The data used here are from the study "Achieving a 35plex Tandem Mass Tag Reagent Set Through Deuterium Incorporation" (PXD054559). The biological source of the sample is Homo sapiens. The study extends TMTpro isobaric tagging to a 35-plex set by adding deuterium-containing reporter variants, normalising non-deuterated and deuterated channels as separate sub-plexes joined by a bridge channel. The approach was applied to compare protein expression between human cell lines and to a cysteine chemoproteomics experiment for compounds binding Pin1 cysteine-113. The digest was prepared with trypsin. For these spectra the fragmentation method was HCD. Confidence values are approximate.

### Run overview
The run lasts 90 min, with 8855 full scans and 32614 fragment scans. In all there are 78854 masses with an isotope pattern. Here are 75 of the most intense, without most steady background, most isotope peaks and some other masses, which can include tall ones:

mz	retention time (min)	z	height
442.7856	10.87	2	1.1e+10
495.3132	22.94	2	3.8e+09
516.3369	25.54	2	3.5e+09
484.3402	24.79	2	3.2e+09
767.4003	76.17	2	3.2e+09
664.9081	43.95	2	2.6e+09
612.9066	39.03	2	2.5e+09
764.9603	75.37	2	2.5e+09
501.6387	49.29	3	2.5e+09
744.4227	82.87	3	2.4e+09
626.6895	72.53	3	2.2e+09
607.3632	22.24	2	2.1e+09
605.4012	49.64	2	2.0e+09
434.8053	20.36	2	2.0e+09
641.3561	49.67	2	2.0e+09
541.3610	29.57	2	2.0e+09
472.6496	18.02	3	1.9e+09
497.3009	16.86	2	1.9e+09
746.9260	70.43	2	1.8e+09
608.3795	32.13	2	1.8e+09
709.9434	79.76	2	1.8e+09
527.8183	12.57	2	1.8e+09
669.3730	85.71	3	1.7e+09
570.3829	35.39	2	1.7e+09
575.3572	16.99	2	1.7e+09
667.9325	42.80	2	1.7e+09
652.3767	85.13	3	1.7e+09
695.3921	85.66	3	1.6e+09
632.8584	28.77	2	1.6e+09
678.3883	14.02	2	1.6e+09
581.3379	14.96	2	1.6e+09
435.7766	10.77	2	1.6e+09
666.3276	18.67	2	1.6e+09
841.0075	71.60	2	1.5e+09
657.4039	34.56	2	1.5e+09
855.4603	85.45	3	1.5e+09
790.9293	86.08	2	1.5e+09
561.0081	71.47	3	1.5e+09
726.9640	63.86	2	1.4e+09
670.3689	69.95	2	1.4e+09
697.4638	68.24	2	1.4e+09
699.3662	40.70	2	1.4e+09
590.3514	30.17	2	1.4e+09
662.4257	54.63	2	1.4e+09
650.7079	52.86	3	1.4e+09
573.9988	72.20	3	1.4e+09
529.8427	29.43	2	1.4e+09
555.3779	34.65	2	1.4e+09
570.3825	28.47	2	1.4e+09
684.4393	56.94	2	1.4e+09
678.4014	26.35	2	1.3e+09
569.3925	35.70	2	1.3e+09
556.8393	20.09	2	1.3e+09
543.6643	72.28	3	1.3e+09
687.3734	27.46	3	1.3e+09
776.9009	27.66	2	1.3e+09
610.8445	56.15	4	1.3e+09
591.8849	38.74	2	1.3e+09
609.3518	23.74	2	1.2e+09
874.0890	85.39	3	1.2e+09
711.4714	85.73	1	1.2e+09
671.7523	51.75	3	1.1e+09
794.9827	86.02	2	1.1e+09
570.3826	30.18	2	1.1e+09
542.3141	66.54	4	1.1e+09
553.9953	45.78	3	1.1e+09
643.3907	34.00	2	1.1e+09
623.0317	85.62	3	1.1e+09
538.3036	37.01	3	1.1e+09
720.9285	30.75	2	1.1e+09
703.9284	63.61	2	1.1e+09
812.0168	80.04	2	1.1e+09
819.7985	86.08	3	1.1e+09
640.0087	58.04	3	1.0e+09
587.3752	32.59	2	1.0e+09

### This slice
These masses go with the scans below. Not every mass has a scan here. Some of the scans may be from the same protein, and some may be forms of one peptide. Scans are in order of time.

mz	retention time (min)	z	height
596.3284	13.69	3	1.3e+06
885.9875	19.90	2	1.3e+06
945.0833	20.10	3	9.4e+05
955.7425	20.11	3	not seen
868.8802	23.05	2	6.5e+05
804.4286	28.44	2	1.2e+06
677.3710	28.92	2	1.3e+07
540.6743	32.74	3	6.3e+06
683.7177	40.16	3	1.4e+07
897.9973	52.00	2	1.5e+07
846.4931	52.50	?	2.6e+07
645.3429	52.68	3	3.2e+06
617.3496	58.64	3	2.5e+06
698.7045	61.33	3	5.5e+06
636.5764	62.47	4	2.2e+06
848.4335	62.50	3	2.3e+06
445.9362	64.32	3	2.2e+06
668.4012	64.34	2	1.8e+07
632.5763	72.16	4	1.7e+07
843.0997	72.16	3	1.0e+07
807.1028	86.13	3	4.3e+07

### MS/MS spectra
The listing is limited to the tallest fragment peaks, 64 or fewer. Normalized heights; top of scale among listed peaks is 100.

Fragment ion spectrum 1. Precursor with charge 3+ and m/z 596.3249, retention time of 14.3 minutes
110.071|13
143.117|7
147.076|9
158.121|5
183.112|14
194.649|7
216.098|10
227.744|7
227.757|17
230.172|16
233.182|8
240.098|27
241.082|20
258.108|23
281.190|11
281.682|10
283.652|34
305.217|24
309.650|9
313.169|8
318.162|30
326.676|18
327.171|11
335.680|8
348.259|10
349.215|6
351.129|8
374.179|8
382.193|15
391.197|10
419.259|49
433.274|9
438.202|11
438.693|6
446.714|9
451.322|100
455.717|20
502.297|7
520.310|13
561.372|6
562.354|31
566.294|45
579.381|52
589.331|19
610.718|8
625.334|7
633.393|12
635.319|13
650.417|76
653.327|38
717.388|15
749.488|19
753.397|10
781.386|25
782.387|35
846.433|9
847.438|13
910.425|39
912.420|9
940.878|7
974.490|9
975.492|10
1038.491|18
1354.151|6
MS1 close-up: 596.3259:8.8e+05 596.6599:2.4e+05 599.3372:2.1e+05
Assignments: 451.322 y1, 650.417 y3, 579.381 y2, 419.259 b1, 566.294 b2, 910.425 b5, 653.327 b3, 562.354 y2-NH3, 240.098 int QE-H2O, 781.386 b4, 305.217 cleaved tag, 258.108 int QE, 749.488 y4, 589.331 b3-CH4SO, 1038.491 b6, 717.388 b4-CH4SO, 635.319 b3-H2O, 633.393 y3-NH3, 281.682 y2-NH3^2, 753.397 a4, 975.492 b6-CH4SO isotope, 216.098 int SQ, 846.433 b5-CH4SO, 974.490 b6-CH4SO, 625.334 a3, 502.297 b2-CH4SO, 561.372 y2-H2O
What it could be:
1) [TMTpro]-NM[Oxidation]SQEQVAQK[TMTpro]: 99%
From: Nondiscriminating glutamyl-tRNA synthetase EARS2, mitochondrial (EARS2, Q5JPH6)

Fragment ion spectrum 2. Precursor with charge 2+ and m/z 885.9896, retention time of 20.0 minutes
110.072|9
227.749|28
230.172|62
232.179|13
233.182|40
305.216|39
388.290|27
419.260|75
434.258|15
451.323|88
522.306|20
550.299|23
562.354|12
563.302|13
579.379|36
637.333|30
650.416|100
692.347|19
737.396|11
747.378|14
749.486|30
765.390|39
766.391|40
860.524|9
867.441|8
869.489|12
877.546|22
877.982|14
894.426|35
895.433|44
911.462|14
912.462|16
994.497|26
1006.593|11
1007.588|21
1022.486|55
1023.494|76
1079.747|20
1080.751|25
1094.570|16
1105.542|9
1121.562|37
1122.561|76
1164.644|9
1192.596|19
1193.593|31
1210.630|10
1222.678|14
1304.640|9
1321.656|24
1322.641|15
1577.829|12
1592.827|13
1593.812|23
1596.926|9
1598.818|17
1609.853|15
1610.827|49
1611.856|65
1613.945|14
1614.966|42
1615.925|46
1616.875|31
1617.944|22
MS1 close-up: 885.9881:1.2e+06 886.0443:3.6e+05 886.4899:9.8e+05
Compared with scan 1, the neutral mass is about 15.99 Da lighter. Shared peaks include scan 1's b1, y1, y2, y3 and y4. Shifted by that mass: that scan's b2 to 550.299, b3 to 637.333, b4 to 765.390, b5 to 894.426, b6 to 1022.486.
Assignments: 650.416 y3, 451.323 y1, 419.260 b1, 1022.486 b6, 765.390 b4, 305.216 cleaved tag, 1121.562 b7, 579.379 y2, 894.426 b5, 637.333 b3, 749.486 y4, 994.497 a6, 550.299 b2, 877.546 y5, 522.306 a2, 1192.596 b8, 747.378 b4-H2O, 562.354 y2-NH3, 1006.593 y6, 737.396 a4, 860.524 y5-NH3
What it could be:
1) [TMTpro]-NMSQEQVAQK[TMTpro]: 99%
From: Nondiscriminating glutamyl-tRNA synthetase EARS2, mitochondrial (EARS2, Q5JPH6)

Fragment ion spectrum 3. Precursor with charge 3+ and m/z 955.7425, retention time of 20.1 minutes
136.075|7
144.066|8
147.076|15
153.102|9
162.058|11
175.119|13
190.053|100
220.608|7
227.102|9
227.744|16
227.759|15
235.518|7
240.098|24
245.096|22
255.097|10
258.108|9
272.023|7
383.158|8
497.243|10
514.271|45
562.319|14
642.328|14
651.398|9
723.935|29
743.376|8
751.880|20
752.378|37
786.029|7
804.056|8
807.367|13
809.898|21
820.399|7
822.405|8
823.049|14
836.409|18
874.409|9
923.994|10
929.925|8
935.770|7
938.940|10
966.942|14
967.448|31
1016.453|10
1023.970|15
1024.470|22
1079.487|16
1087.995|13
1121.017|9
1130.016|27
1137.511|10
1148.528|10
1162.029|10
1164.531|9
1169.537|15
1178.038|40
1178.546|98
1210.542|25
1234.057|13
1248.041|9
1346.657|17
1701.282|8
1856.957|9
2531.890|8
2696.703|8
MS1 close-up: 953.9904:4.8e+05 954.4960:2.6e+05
Assignments: 190.053 b1, 514.271 y5, 967.448 y19^2 isotope, 1024.470 y20^2 isotope, 751.880 y15^2, 836.409 y8, 1346.657 y14, 1079.487 y11, 1023.970 y20^2, 966.942 y19^2, 642.328 y6, 175.119 y1, 1087.995 y21^2, 162.058 a1, 255.097 b2-CH4SO, 497.243 y5-NH3, 929.925 y18-NH3^2, 743.376 y15-NH3^2, 383.158 b3-CH4SO
What it could be:
1) [Acetyl]-M[Oxidation]EQPM[Oxidation]QNGEEDRPLGGGEGHQPAGNR: 90%
From: Protein BEX3 (BEX3, Q00994)

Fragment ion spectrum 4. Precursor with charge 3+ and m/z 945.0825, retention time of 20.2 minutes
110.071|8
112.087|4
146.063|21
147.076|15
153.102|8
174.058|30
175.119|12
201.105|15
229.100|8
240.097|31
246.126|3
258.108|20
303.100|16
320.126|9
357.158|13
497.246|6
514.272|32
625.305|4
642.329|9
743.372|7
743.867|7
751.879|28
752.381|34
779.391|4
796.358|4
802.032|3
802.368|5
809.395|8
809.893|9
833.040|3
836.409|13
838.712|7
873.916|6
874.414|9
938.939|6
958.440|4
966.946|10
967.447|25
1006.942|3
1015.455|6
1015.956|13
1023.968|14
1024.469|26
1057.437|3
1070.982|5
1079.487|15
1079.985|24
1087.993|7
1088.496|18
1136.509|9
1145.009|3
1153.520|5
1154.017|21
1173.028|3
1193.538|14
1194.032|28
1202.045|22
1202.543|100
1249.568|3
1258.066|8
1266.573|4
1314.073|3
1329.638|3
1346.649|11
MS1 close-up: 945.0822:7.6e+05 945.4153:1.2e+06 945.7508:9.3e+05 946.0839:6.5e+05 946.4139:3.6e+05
Compared with scan 3, this peptide measures about 31.98 Da lighter. Recurring here: that scan's y6, y8, y11, y14, y15^2, y19^2, y20^2 and y21^2.
Assignments: 752.381 y15^2 isotope, 514.272 y5, 174.058 b1, 751.879 y15^2, 1194.032 y23-NH3^2 isotope, 1024.469 y20^2 isotope, 1202.045 y23^2, 146.063 a1, 303.100 b2, 1079.487 y11, 1023.968 y20^2, 1193.538 y23-NH3^2, 1015.956 y20-NH3^2 isotope, 357.158 int QPM, 836.409 y8, 175.119 y1, 1346.649 y14, 966.946 y19^2, 809.893 y16^2 isotope, 874.414 y17^2 isotope, 642.329 y6, 1136.509 y12, 110.071 Imm-H, 809.395 y16^2, 743.867 y15-NH3^2 isotope, 1087.993 y21^2, 743.372 y15-NH3^2, 873.916 y17^2, 497.246 y5-NH3, 1015.455 y20-NH3^2, 1153.520 y22^2, 112.087 Imm-R-NH3, 779.391 y7, 625.305 y13^2, 958.440 y19-NH3^2, 1145.009 y22-NH3^2, 1329.638 y14-NH3
What it could be:
1) [Acetyl]-MEQPMQNGEEDRPLGGGEGHQPAGNR: 99%
From: Protein BEX3 (BEX3, Q00994)

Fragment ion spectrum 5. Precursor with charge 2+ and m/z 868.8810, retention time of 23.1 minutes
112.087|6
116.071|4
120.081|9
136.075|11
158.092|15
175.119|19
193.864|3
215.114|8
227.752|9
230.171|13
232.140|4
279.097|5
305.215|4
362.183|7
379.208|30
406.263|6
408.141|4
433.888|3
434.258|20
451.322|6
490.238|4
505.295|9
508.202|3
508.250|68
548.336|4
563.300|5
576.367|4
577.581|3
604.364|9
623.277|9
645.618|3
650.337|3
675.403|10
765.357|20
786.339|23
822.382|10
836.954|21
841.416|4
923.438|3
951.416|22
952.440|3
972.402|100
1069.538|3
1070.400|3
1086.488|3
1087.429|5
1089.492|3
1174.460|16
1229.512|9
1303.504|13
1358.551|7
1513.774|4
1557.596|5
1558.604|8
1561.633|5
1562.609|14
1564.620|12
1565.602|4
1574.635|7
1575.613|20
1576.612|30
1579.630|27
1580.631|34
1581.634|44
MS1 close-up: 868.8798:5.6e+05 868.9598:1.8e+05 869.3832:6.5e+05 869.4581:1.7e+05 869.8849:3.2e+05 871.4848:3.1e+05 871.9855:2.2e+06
Assignments: 972.402 y8, 508.250 y4, 379.208 y3, 786.339 y6, 951.416 b6, 765.357 b4, 434.258 b1, 175.119 y1, 1174.460 y10, 158.092 y1-NH3, 1303.504 y11, 136.075 Imm-Y, 822.382 b5, 120.081 Imm-F, 623.277 y5, 1229.512 b8, 215.114 y2-NH3, 1358.551 b9, 362.183 y3-NH3, 406.263 a1, 112.087 Imm-R-NH3, 563.300 b2, 279.097 int YD, 1087.429 y9, 490.238 y4-H2O, 232.140 y2, 305.215 cleaved tag, 408.141 int EYD, 650.337 b3, 1070.400 y9-NH3
What it could be:
1) [TMTpro]-EESDGEYDEFGR: 99%
From: Zinc finger Ran-binding domain-containing protein 2 (ZRANB2, O95218)

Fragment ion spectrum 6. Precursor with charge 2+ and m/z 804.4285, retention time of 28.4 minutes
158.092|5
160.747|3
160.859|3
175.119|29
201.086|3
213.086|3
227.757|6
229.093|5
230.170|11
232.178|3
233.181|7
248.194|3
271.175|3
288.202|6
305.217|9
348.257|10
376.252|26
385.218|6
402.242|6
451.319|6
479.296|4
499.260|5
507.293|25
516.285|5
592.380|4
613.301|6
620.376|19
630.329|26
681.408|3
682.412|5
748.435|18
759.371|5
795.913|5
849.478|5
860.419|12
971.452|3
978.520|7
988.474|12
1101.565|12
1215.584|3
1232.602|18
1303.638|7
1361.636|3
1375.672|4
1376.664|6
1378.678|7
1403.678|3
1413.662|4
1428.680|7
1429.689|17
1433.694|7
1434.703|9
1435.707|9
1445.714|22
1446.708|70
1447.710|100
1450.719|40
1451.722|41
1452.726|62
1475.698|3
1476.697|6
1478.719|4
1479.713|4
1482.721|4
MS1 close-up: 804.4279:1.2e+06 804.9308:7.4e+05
Assignments: 175.119 y1, 630.329 y5, 376.252 b1, 507.293 b2, 620.376 b3, 748.435 b4, 1232.602 y10, 1101.565 y9, 860.419 y7, 988.474 y8, 348.257 a1, 978.520 b6, 1303.638 b9-NH3, 613.301 y5-NH3, 402.242 y3, 385.218 y3-NH3, 288.202 y2, 795.913 parent-NH3^2, 849.478 b5, 516.285 y4, 158.092 y1-NH3, 499.260 y4-NH3, 759.371 y6, 479.296 a2, 592.380 a3, 971.452 y8-NH3, 1215.584 y10-NH3, 271.175 y2-NH3
What it could be:
1) [TMTpro]-AMLQTENNNLR: 99%
From: Kinesin-like protein KIF21A (KIF21A, Q7Z4S6)

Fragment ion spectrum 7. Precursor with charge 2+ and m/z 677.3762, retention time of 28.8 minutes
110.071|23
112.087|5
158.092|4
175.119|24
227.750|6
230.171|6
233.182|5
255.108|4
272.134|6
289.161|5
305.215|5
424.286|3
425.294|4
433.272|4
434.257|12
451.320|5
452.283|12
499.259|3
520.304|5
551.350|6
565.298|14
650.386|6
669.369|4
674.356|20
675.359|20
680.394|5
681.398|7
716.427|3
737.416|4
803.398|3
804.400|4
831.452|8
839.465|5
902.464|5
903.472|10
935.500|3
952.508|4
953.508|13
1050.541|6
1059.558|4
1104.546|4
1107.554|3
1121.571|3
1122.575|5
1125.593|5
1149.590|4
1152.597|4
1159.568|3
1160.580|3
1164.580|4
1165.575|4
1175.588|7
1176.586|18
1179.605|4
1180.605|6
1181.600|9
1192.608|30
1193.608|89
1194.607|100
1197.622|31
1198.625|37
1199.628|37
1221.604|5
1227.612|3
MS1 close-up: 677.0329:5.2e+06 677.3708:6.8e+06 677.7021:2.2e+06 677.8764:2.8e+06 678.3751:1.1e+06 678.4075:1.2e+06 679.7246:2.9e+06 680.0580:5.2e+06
Assignments: 175.119 y1, 674.356 y6, 452.283 b1, 551.350 b2, 272.134 y2-NH3, 305.215 cleaved tag, 289.161 y2, 902.464 y8, 680.394 b3, 112.087 Imm-R-NH3, 952.508 b6, 158.092 y1-NH3, 737.416 b4, 803.398 y7, 499.259 y4-NH3, 424.286 a1
What it could be:
1) [TMTpro]-FVEGTNINR: 90%
From: Kinesin-like protein KIF18A (KIF18A, Q8NI77)

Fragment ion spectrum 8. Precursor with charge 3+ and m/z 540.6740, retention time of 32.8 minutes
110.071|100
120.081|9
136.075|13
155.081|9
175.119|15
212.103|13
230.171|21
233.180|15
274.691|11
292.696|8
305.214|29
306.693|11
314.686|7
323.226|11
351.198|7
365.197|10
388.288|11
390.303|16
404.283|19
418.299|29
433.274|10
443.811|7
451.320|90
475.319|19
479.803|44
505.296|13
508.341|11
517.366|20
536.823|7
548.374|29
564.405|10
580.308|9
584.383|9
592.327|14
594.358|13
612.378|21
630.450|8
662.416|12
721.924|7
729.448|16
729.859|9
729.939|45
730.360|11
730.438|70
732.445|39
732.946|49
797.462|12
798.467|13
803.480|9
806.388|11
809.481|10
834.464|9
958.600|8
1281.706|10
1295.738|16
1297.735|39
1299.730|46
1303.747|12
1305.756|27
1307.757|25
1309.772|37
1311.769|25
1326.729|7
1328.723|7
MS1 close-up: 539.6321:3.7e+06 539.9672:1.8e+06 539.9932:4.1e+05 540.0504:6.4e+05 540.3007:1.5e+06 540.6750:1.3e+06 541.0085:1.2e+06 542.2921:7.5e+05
Assignments: 451.320 y1, 479.803 b6^2, 418.299 b1, 548.374 y2, 305.214 cleaved tag, 517.366 b2, 390.303 a1, 662.416 y3, 274.691 y2^2, 834.464 y5, 630.450 b3, 958.600 b6, 536.823 b7^2
What it could be:
1) [TMTpro]-IVLRGDNPK[TMTpro]: 99%
From: Signal peptidase complex subunit 3 (SPCS3, P61009)

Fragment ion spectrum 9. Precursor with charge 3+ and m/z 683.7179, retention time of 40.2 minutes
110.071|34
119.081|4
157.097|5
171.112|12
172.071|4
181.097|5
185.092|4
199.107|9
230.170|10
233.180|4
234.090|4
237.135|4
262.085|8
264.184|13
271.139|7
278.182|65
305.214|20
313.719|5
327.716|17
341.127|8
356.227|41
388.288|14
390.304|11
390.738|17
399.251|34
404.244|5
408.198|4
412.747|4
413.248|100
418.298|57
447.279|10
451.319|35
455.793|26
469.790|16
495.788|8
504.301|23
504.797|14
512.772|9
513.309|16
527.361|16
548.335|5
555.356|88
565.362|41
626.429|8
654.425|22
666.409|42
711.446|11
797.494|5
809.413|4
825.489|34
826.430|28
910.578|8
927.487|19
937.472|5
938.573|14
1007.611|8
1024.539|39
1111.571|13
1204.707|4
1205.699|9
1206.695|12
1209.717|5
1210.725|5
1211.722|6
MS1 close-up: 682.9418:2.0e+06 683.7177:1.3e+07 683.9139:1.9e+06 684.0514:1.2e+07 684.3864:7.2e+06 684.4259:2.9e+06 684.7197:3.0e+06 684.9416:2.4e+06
Assignments: 413.248 b5^2, 555.356 b2, 278.182 b2^2, 418.298 b1, 666.409 y3, 565.362 y2, 356.227 b4^2, 1024.539 y6, 451.319 y1, 825.489 b5, 110.071 Imm-H, 504.301 b7-H2O^2, 654.425 b3, 305.214 cleaved tag, 927.487 y5, 327.716 b3^2, 469.790 b6^2, 513.309 b7^2, 527.361 a2, 504.797 b7-NH3^2, 938.573 b6, 1111.571 y7, 1206.695 b9-H2O isotope, 171.112 int PT-CO, 711.446 b4, 390.304 a1, 512.772 y6^2, 1205.699 b9-H2O, 199.107 int PT, 910.578 a6, 626.429 a3, 262.085 int TC[Carbamidomethyl], 271.139 int VGN, 157.097 int VG, 797.494 a5, 404.244 b5-H2O^2, 548.335 y2-NH3, 181.097 int PT-H2O, 234.090 int TC[Carbamidomethyl]-CO, 237.135 int HV, 172.071 int GN, 408.198 int HVGN, 185.092 int SP, 809.413 y4-NH3
What it could be:
1) [TMTpro]-LHVGNISPTC[Carbamidomethyl]TNK[TMTpro]: 99%
From: RNA-binding protein 4 (RBM4, Q9BWF3)

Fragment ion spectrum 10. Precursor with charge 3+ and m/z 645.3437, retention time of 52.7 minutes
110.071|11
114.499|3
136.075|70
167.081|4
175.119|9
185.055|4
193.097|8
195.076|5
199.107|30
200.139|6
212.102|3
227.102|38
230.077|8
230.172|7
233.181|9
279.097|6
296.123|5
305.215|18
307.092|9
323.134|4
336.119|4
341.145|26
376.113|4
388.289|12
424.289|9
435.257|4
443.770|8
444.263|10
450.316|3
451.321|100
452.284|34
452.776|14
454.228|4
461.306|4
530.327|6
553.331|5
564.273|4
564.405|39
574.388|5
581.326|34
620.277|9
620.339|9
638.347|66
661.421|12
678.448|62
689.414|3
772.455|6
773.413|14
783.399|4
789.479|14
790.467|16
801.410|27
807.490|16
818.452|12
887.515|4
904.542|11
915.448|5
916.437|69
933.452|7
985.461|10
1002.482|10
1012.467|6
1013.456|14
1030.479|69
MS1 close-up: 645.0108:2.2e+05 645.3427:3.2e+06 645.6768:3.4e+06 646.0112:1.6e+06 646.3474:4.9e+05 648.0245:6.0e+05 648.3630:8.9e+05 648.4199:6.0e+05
Assignments: 451.321 y1, 136.075 Imm-Y, 1030.479 b6, 916.437 b5, 638.347 b3, 678.448 y3, 564.405 y2, 227.102 int PE, 452.284 b1, 581.326 b2, 199.107 int PE-CO, 801.410 b4, 341.145 int NPE, 305.215 cleaved tag, 790.467 y4-NH3, 807.490 y4, 773.413 a4, 1013.456 b6-NH3, 452.776 y5^2, 789.479 y4-H2O, 661.421 y3-NH3, 904.542 y5, 444.263 y5-NH3^2, 1002.482 a6, 424.289 a1, 620.339 b3-H2O, 230.077 int DN, 443.770 y5-H2O^2, 279.097 int YD, 1012.467 b6-H2O, 553.331 a2, 887.515 y5-NH3, 783.399 b4-H2O, 336.119 int GYD, 454.228 int PENL, 323.134 int NPE-H2O, 212.102 int NP
What it could be:
1) [TMTpro]-FEGYDNPENLK[TMTpro]: 99%
From: Protein FAM83B (FAM83B, Q5T0W9)

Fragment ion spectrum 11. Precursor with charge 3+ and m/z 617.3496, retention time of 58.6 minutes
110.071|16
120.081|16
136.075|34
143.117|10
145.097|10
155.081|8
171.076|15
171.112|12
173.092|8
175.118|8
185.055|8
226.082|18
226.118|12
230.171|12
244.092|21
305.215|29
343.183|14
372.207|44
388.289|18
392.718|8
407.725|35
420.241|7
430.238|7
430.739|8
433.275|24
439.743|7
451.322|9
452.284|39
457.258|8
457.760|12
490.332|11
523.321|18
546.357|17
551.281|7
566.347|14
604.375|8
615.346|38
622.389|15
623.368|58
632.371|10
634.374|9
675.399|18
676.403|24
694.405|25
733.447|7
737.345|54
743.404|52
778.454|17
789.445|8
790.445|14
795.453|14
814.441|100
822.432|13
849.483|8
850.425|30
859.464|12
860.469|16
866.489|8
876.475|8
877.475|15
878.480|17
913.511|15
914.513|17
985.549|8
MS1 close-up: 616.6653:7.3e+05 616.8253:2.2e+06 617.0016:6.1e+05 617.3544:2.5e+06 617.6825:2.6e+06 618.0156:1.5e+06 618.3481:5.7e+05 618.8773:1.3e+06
Assignments: 814.441 b4, 623.368 y3, 743.404 b3, 452.284 b1, 615.346 b2, 136.075 Imm-Y, 305.215 cleaved tag, 694.405 y4, 914.513 b5 isotope, 120.081 Imm-F, 913.511 b5, 795.453 y5, 566.347 y2, 866.489 y6
What it could be:
1) [TMTpro]-FYQAVAATAGK[TMTpro]D: 99%
From: Uncharacterized protein C14orf119 (C14orf119, Q9NWQ9)

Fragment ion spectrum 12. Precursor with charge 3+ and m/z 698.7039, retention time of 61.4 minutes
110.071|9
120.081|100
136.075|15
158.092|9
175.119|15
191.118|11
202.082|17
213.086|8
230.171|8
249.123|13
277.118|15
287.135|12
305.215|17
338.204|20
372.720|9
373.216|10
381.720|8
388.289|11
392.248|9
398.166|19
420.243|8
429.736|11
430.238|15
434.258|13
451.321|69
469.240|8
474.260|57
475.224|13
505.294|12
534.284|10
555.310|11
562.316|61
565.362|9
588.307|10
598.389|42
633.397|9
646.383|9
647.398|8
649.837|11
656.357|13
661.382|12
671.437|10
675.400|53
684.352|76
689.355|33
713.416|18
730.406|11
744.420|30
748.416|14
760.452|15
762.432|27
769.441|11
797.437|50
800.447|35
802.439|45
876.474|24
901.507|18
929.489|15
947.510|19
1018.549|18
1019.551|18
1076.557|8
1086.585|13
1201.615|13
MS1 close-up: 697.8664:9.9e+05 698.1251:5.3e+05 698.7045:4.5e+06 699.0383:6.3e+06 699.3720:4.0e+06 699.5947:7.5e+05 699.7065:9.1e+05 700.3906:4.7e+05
Assignments: 120.081 Imm-F, 451.321 y1, 562.316 b3, 675.400 b4, 598.389 y2, 800.447 y4, 744.420 b5-H2O, 762.432 b5, 876.474 b6, 947.510 b7, 1019.551 b8 isotope, 1018.549 b8, 713.416 y3, 305.215 cleaved tag, 202.082 int SN, 277.118 int FE, 929.489 y5, 434.258 b1, 249.123 int FE-CO, 1201.615 y8-NH3, 505.294 b2, 1076.557 y6
What it could be:
1) [TMTpro]-EAGLSNAAFESDFK[TMTpro]: 99%
From: Kinesin-like protein KIF18A (KIF18A, Q8NI77)

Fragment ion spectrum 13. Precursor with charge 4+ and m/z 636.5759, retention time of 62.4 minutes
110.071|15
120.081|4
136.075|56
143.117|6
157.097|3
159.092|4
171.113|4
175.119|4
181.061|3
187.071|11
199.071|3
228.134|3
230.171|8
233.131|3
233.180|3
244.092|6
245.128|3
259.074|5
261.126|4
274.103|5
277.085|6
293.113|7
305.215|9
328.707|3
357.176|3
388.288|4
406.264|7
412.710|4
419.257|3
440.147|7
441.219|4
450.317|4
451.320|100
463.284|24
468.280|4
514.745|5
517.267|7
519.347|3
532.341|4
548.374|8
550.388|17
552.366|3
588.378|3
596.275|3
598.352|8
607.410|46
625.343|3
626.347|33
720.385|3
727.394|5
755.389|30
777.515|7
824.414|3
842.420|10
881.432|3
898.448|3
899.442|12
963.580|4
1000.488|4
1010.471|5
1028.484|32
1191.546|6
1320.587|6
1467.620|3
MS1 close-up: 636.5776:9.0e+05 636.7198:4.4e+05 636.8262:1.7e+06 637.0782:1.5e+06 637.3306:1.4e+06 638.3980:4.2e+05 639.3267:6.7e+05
Assignments: 451.320 y1, 136.075 Imm-Y, 607.410 y3, 626.347 b3, 1028.484 b7, 755.389 b4, 463.284 b2, 550.388 y2, 899.442 b6, 187.071 int GE, 842.420 b5, 305.215 cleaved tag, 598.352 a3, 777.515 y5, 293.113 int YE, 440.147 int YEM[Oxidation], 406.264 b1, 277.085 int EM[Oxidation], 1191.546 b8, 244.092 int GEG, 1320.587 b9, 143.117 int LG-CO, 274.103 int ESG, 259.074 int EM[Oxidation]-H2O, 1010.471 b7-H2O, 727.394 a4, 963.580 y7, 1000.488 a7, 171.113 int LG, 261.126 int M[Oxidation]L, 233.131 int M[Oxidation]L-CO, 357.176 int LGEG, 157.097 int GV, 881.432 b6-H2O, 824.414 b5-H2O, 228.134 int GLG, 1467.620 b10
What it could be:
1) [TMTpro]-TGYESGEYEM[Oxidation]LGEGLGVK[TMTpro]: 99%
From: Dynactin subunit 2 (DCTN2, Q13561)

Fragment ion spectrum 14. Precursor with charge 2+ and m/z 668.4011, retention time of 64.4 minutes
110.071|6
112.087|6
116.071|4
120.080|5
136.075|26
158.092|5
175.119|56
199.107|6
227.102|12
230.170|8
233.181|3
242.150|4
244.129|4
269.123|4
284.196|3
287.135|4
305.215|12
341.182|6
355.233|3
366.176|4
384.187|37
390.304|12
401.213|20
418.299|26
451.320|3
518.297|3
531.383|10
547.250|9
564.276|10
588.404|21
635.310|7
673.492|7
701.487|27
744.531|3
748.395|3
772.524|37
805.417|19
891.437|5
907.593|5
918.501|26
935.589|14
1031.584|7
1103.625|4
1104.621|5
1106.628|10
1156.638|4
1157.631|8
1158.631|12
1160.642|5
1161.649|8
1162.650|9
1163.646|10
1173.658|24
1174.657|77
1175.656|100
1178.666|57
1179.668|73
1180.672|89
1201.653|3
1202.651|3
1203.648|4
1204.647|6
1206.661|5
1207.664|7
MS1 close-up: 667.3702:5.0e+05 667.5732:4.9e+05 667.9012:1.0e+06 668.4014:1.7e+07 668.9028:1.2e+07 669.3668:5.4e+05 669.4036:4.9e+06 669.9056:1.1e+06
Assignments: 175.119 y1, 384.187 y3-NH3, 772.524 b5, 701.487 b4, 918.501 y8, 418.299 b1, 136.075 Imm-Y, 588.404 b3, 401.213 y3, 805.417 y7, 935.589 b6, 390.304 a1, 305.215 cleaved tag, 531.383 b2, 564.276 y4, 547.250 y4-NH3, 635.310 y5, 673.492 a4, 112.087 Imm-R-NH3, 907.593 a6, 158.092 y1-NH3, 287.135 y2-NH3, 242.150 int GLA, 355.233 int LGLA, 284.196 int LGL, 744.531 a5, 748.395 y6
What it could be:
1) [TMTpro]-LLGLAYPER: 99%
From: ATP-binding cassette sub-family B member 10, mitochondrial (ABCB10, Q9NRK6)

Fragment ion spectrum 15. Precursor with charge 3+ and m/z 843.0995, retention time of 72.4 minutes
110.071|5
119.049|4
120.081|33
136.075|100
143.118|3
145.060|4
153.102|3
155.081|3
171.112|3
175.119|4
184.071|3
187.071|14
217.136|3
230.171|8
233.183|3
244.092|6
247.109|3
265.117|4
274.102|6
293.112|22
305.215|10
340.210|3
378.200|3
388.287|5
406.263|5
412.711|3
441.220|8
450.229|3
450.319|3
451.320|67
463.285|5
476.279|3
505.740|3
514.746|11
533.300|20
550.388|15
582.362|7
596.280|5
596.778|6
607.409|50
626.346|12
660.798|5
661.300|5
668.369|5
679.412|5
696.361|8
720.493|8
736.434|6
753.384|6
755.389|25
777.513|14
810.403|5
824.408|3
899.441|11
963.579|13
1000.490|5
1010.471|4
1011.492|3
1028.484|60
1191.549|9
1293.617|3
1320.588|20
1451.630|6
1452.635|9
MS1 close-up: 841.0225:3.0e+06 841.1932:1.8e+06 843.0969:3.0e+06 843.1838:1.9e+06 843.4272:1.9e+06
Against scan 13, this peptide measures about 16.00 Da lighter. Shared peaks include scan 13's b7, b8, b9, y1, y2, y3, y5 and y7. Moved by the same mass: that scan's b10 to 1451.630.
Assignments: 136.075 Imm-Y, 451.320 y1, 1028.484 b7, 607.409 y3, 755.389 b4, 293.112 int YE, 1320.588 b9, 550.388 y2, 777.513 y5, 187.071 int GE, 963.579 y7, 626.346 b3, 899.441 b6, 305.215 cleaved tag, 1191.549 b8, 1452.635 b10 isotope, 720.493 y4, 1451.630 b10, 244.092 int GEG, 274.102 int ESG, 406.263 b1, 1000.490 a7, 463.285 b2, 1010.471 b7-H2O, 145.060 int SG, 265.117 int YE-CO, 171.112 int LG, 824.408 b5-H2O, 143.118 int LG-CO
What it could be:
1) [TMTpro]-TGYESGEYEMLGEGLGVK[TMTpro]: 99%
From: Dynactin subunit 2 (DCTN2, Q13561)

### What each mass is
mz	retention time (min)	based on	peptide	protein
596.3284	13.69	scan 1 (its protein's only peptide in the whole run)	[TMTpro]-NM[Oxidation]SQEQVAQK[TMTpro]	EARS2 (rests on one peptide)
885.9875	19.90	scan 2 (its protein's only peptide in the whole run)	[TMTpro]-NMSQEQVAQK[TMTpro]	EARS2 (rests on one peptide)
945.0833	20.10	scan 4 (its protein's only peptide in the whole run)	[Acetyl]-MEQPMQNGEEDRPLGGGEGHQPAGNR	BEX3 (rests on one peptide)
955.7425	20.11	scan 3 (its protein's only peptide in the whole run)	[Acetyl]-M[Oxidation]EQPM[Oxidation]QNGEEDRPLGGGEGHQPAGNR	BEX3 (rests on one peptide)
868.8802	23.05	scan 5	[TMTpro]-EESDGEYDEFGR	ZRANB2
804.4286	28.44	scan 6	[TMTpro]-AMLQTENNNLR	KIF21A
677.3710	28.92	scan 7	[TMTpro]-FVEGTNINR	KIF18A
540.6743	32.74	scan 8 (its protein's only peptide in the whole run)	[TMTpro]-IVLRGDNPK[TMTpro]	SPCS3 (rests on one peptide)
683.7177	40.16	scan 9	[TMTpro]-LHVGNISPTC[Carbamidomethyl]TNK[TMTpro]	RBM4
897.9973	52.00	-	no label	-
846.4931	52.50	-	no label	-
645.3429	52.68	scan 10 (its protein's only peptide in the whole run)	[TMTpro]-FEGYDNPENLK[TMTpro]	FAM83B (rests on one peptide)
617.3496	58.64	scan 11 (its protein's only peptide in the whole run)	[TMTpro]-FYQAVAATAGK[TMTpro]D	C14orf119 (rests on one peptide)
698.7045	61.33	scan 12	[TMTpro]-EAGLSNAAFESDFK[TMTpro]	KIF18A
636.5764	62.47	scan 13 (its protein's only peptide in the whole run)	[TMTpro]-TGYESGEYEM[Oxidation]LGEGLGVK[TMTpro]	DCTN2 (rests on one peptide)
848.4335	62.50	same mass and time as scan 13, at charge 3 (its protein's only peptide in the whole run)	[TMTpro]-TGYESGEYEM[Oxidation]LGEGLGVK[TMTpro]	DCTN2 (rests on one peptide)
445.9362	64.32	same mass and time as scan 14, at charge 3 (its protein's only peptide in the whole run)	[TMTpro]-LLGLAYPER	ABCB10 (rests on one peptide)
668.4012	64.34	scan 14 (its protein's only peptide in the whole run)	[TMTpro]-LLGLAYPER	ABCB10 (rests on one peptide)
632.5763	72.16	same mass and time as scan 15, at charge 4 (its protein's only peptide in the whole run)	[TMTpro]-TGYESGEYEMLGEGLGVK[TMTpro]	DCTN2 (rests on one peptide)
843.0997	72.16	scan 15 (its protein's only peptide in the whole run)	[TMTpro]-TGYESGEYEMLGEGLGVK[TMTpro]	DCTN2 (rests on one peptide)
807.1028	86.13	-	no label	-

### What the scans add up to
- Scans 7 and 12: 2 peptides of Kinesin-like protein KIF18A (KIF18A, Q8NI77). These scans cover residues 275-283 and 589-602 of its 898 residues.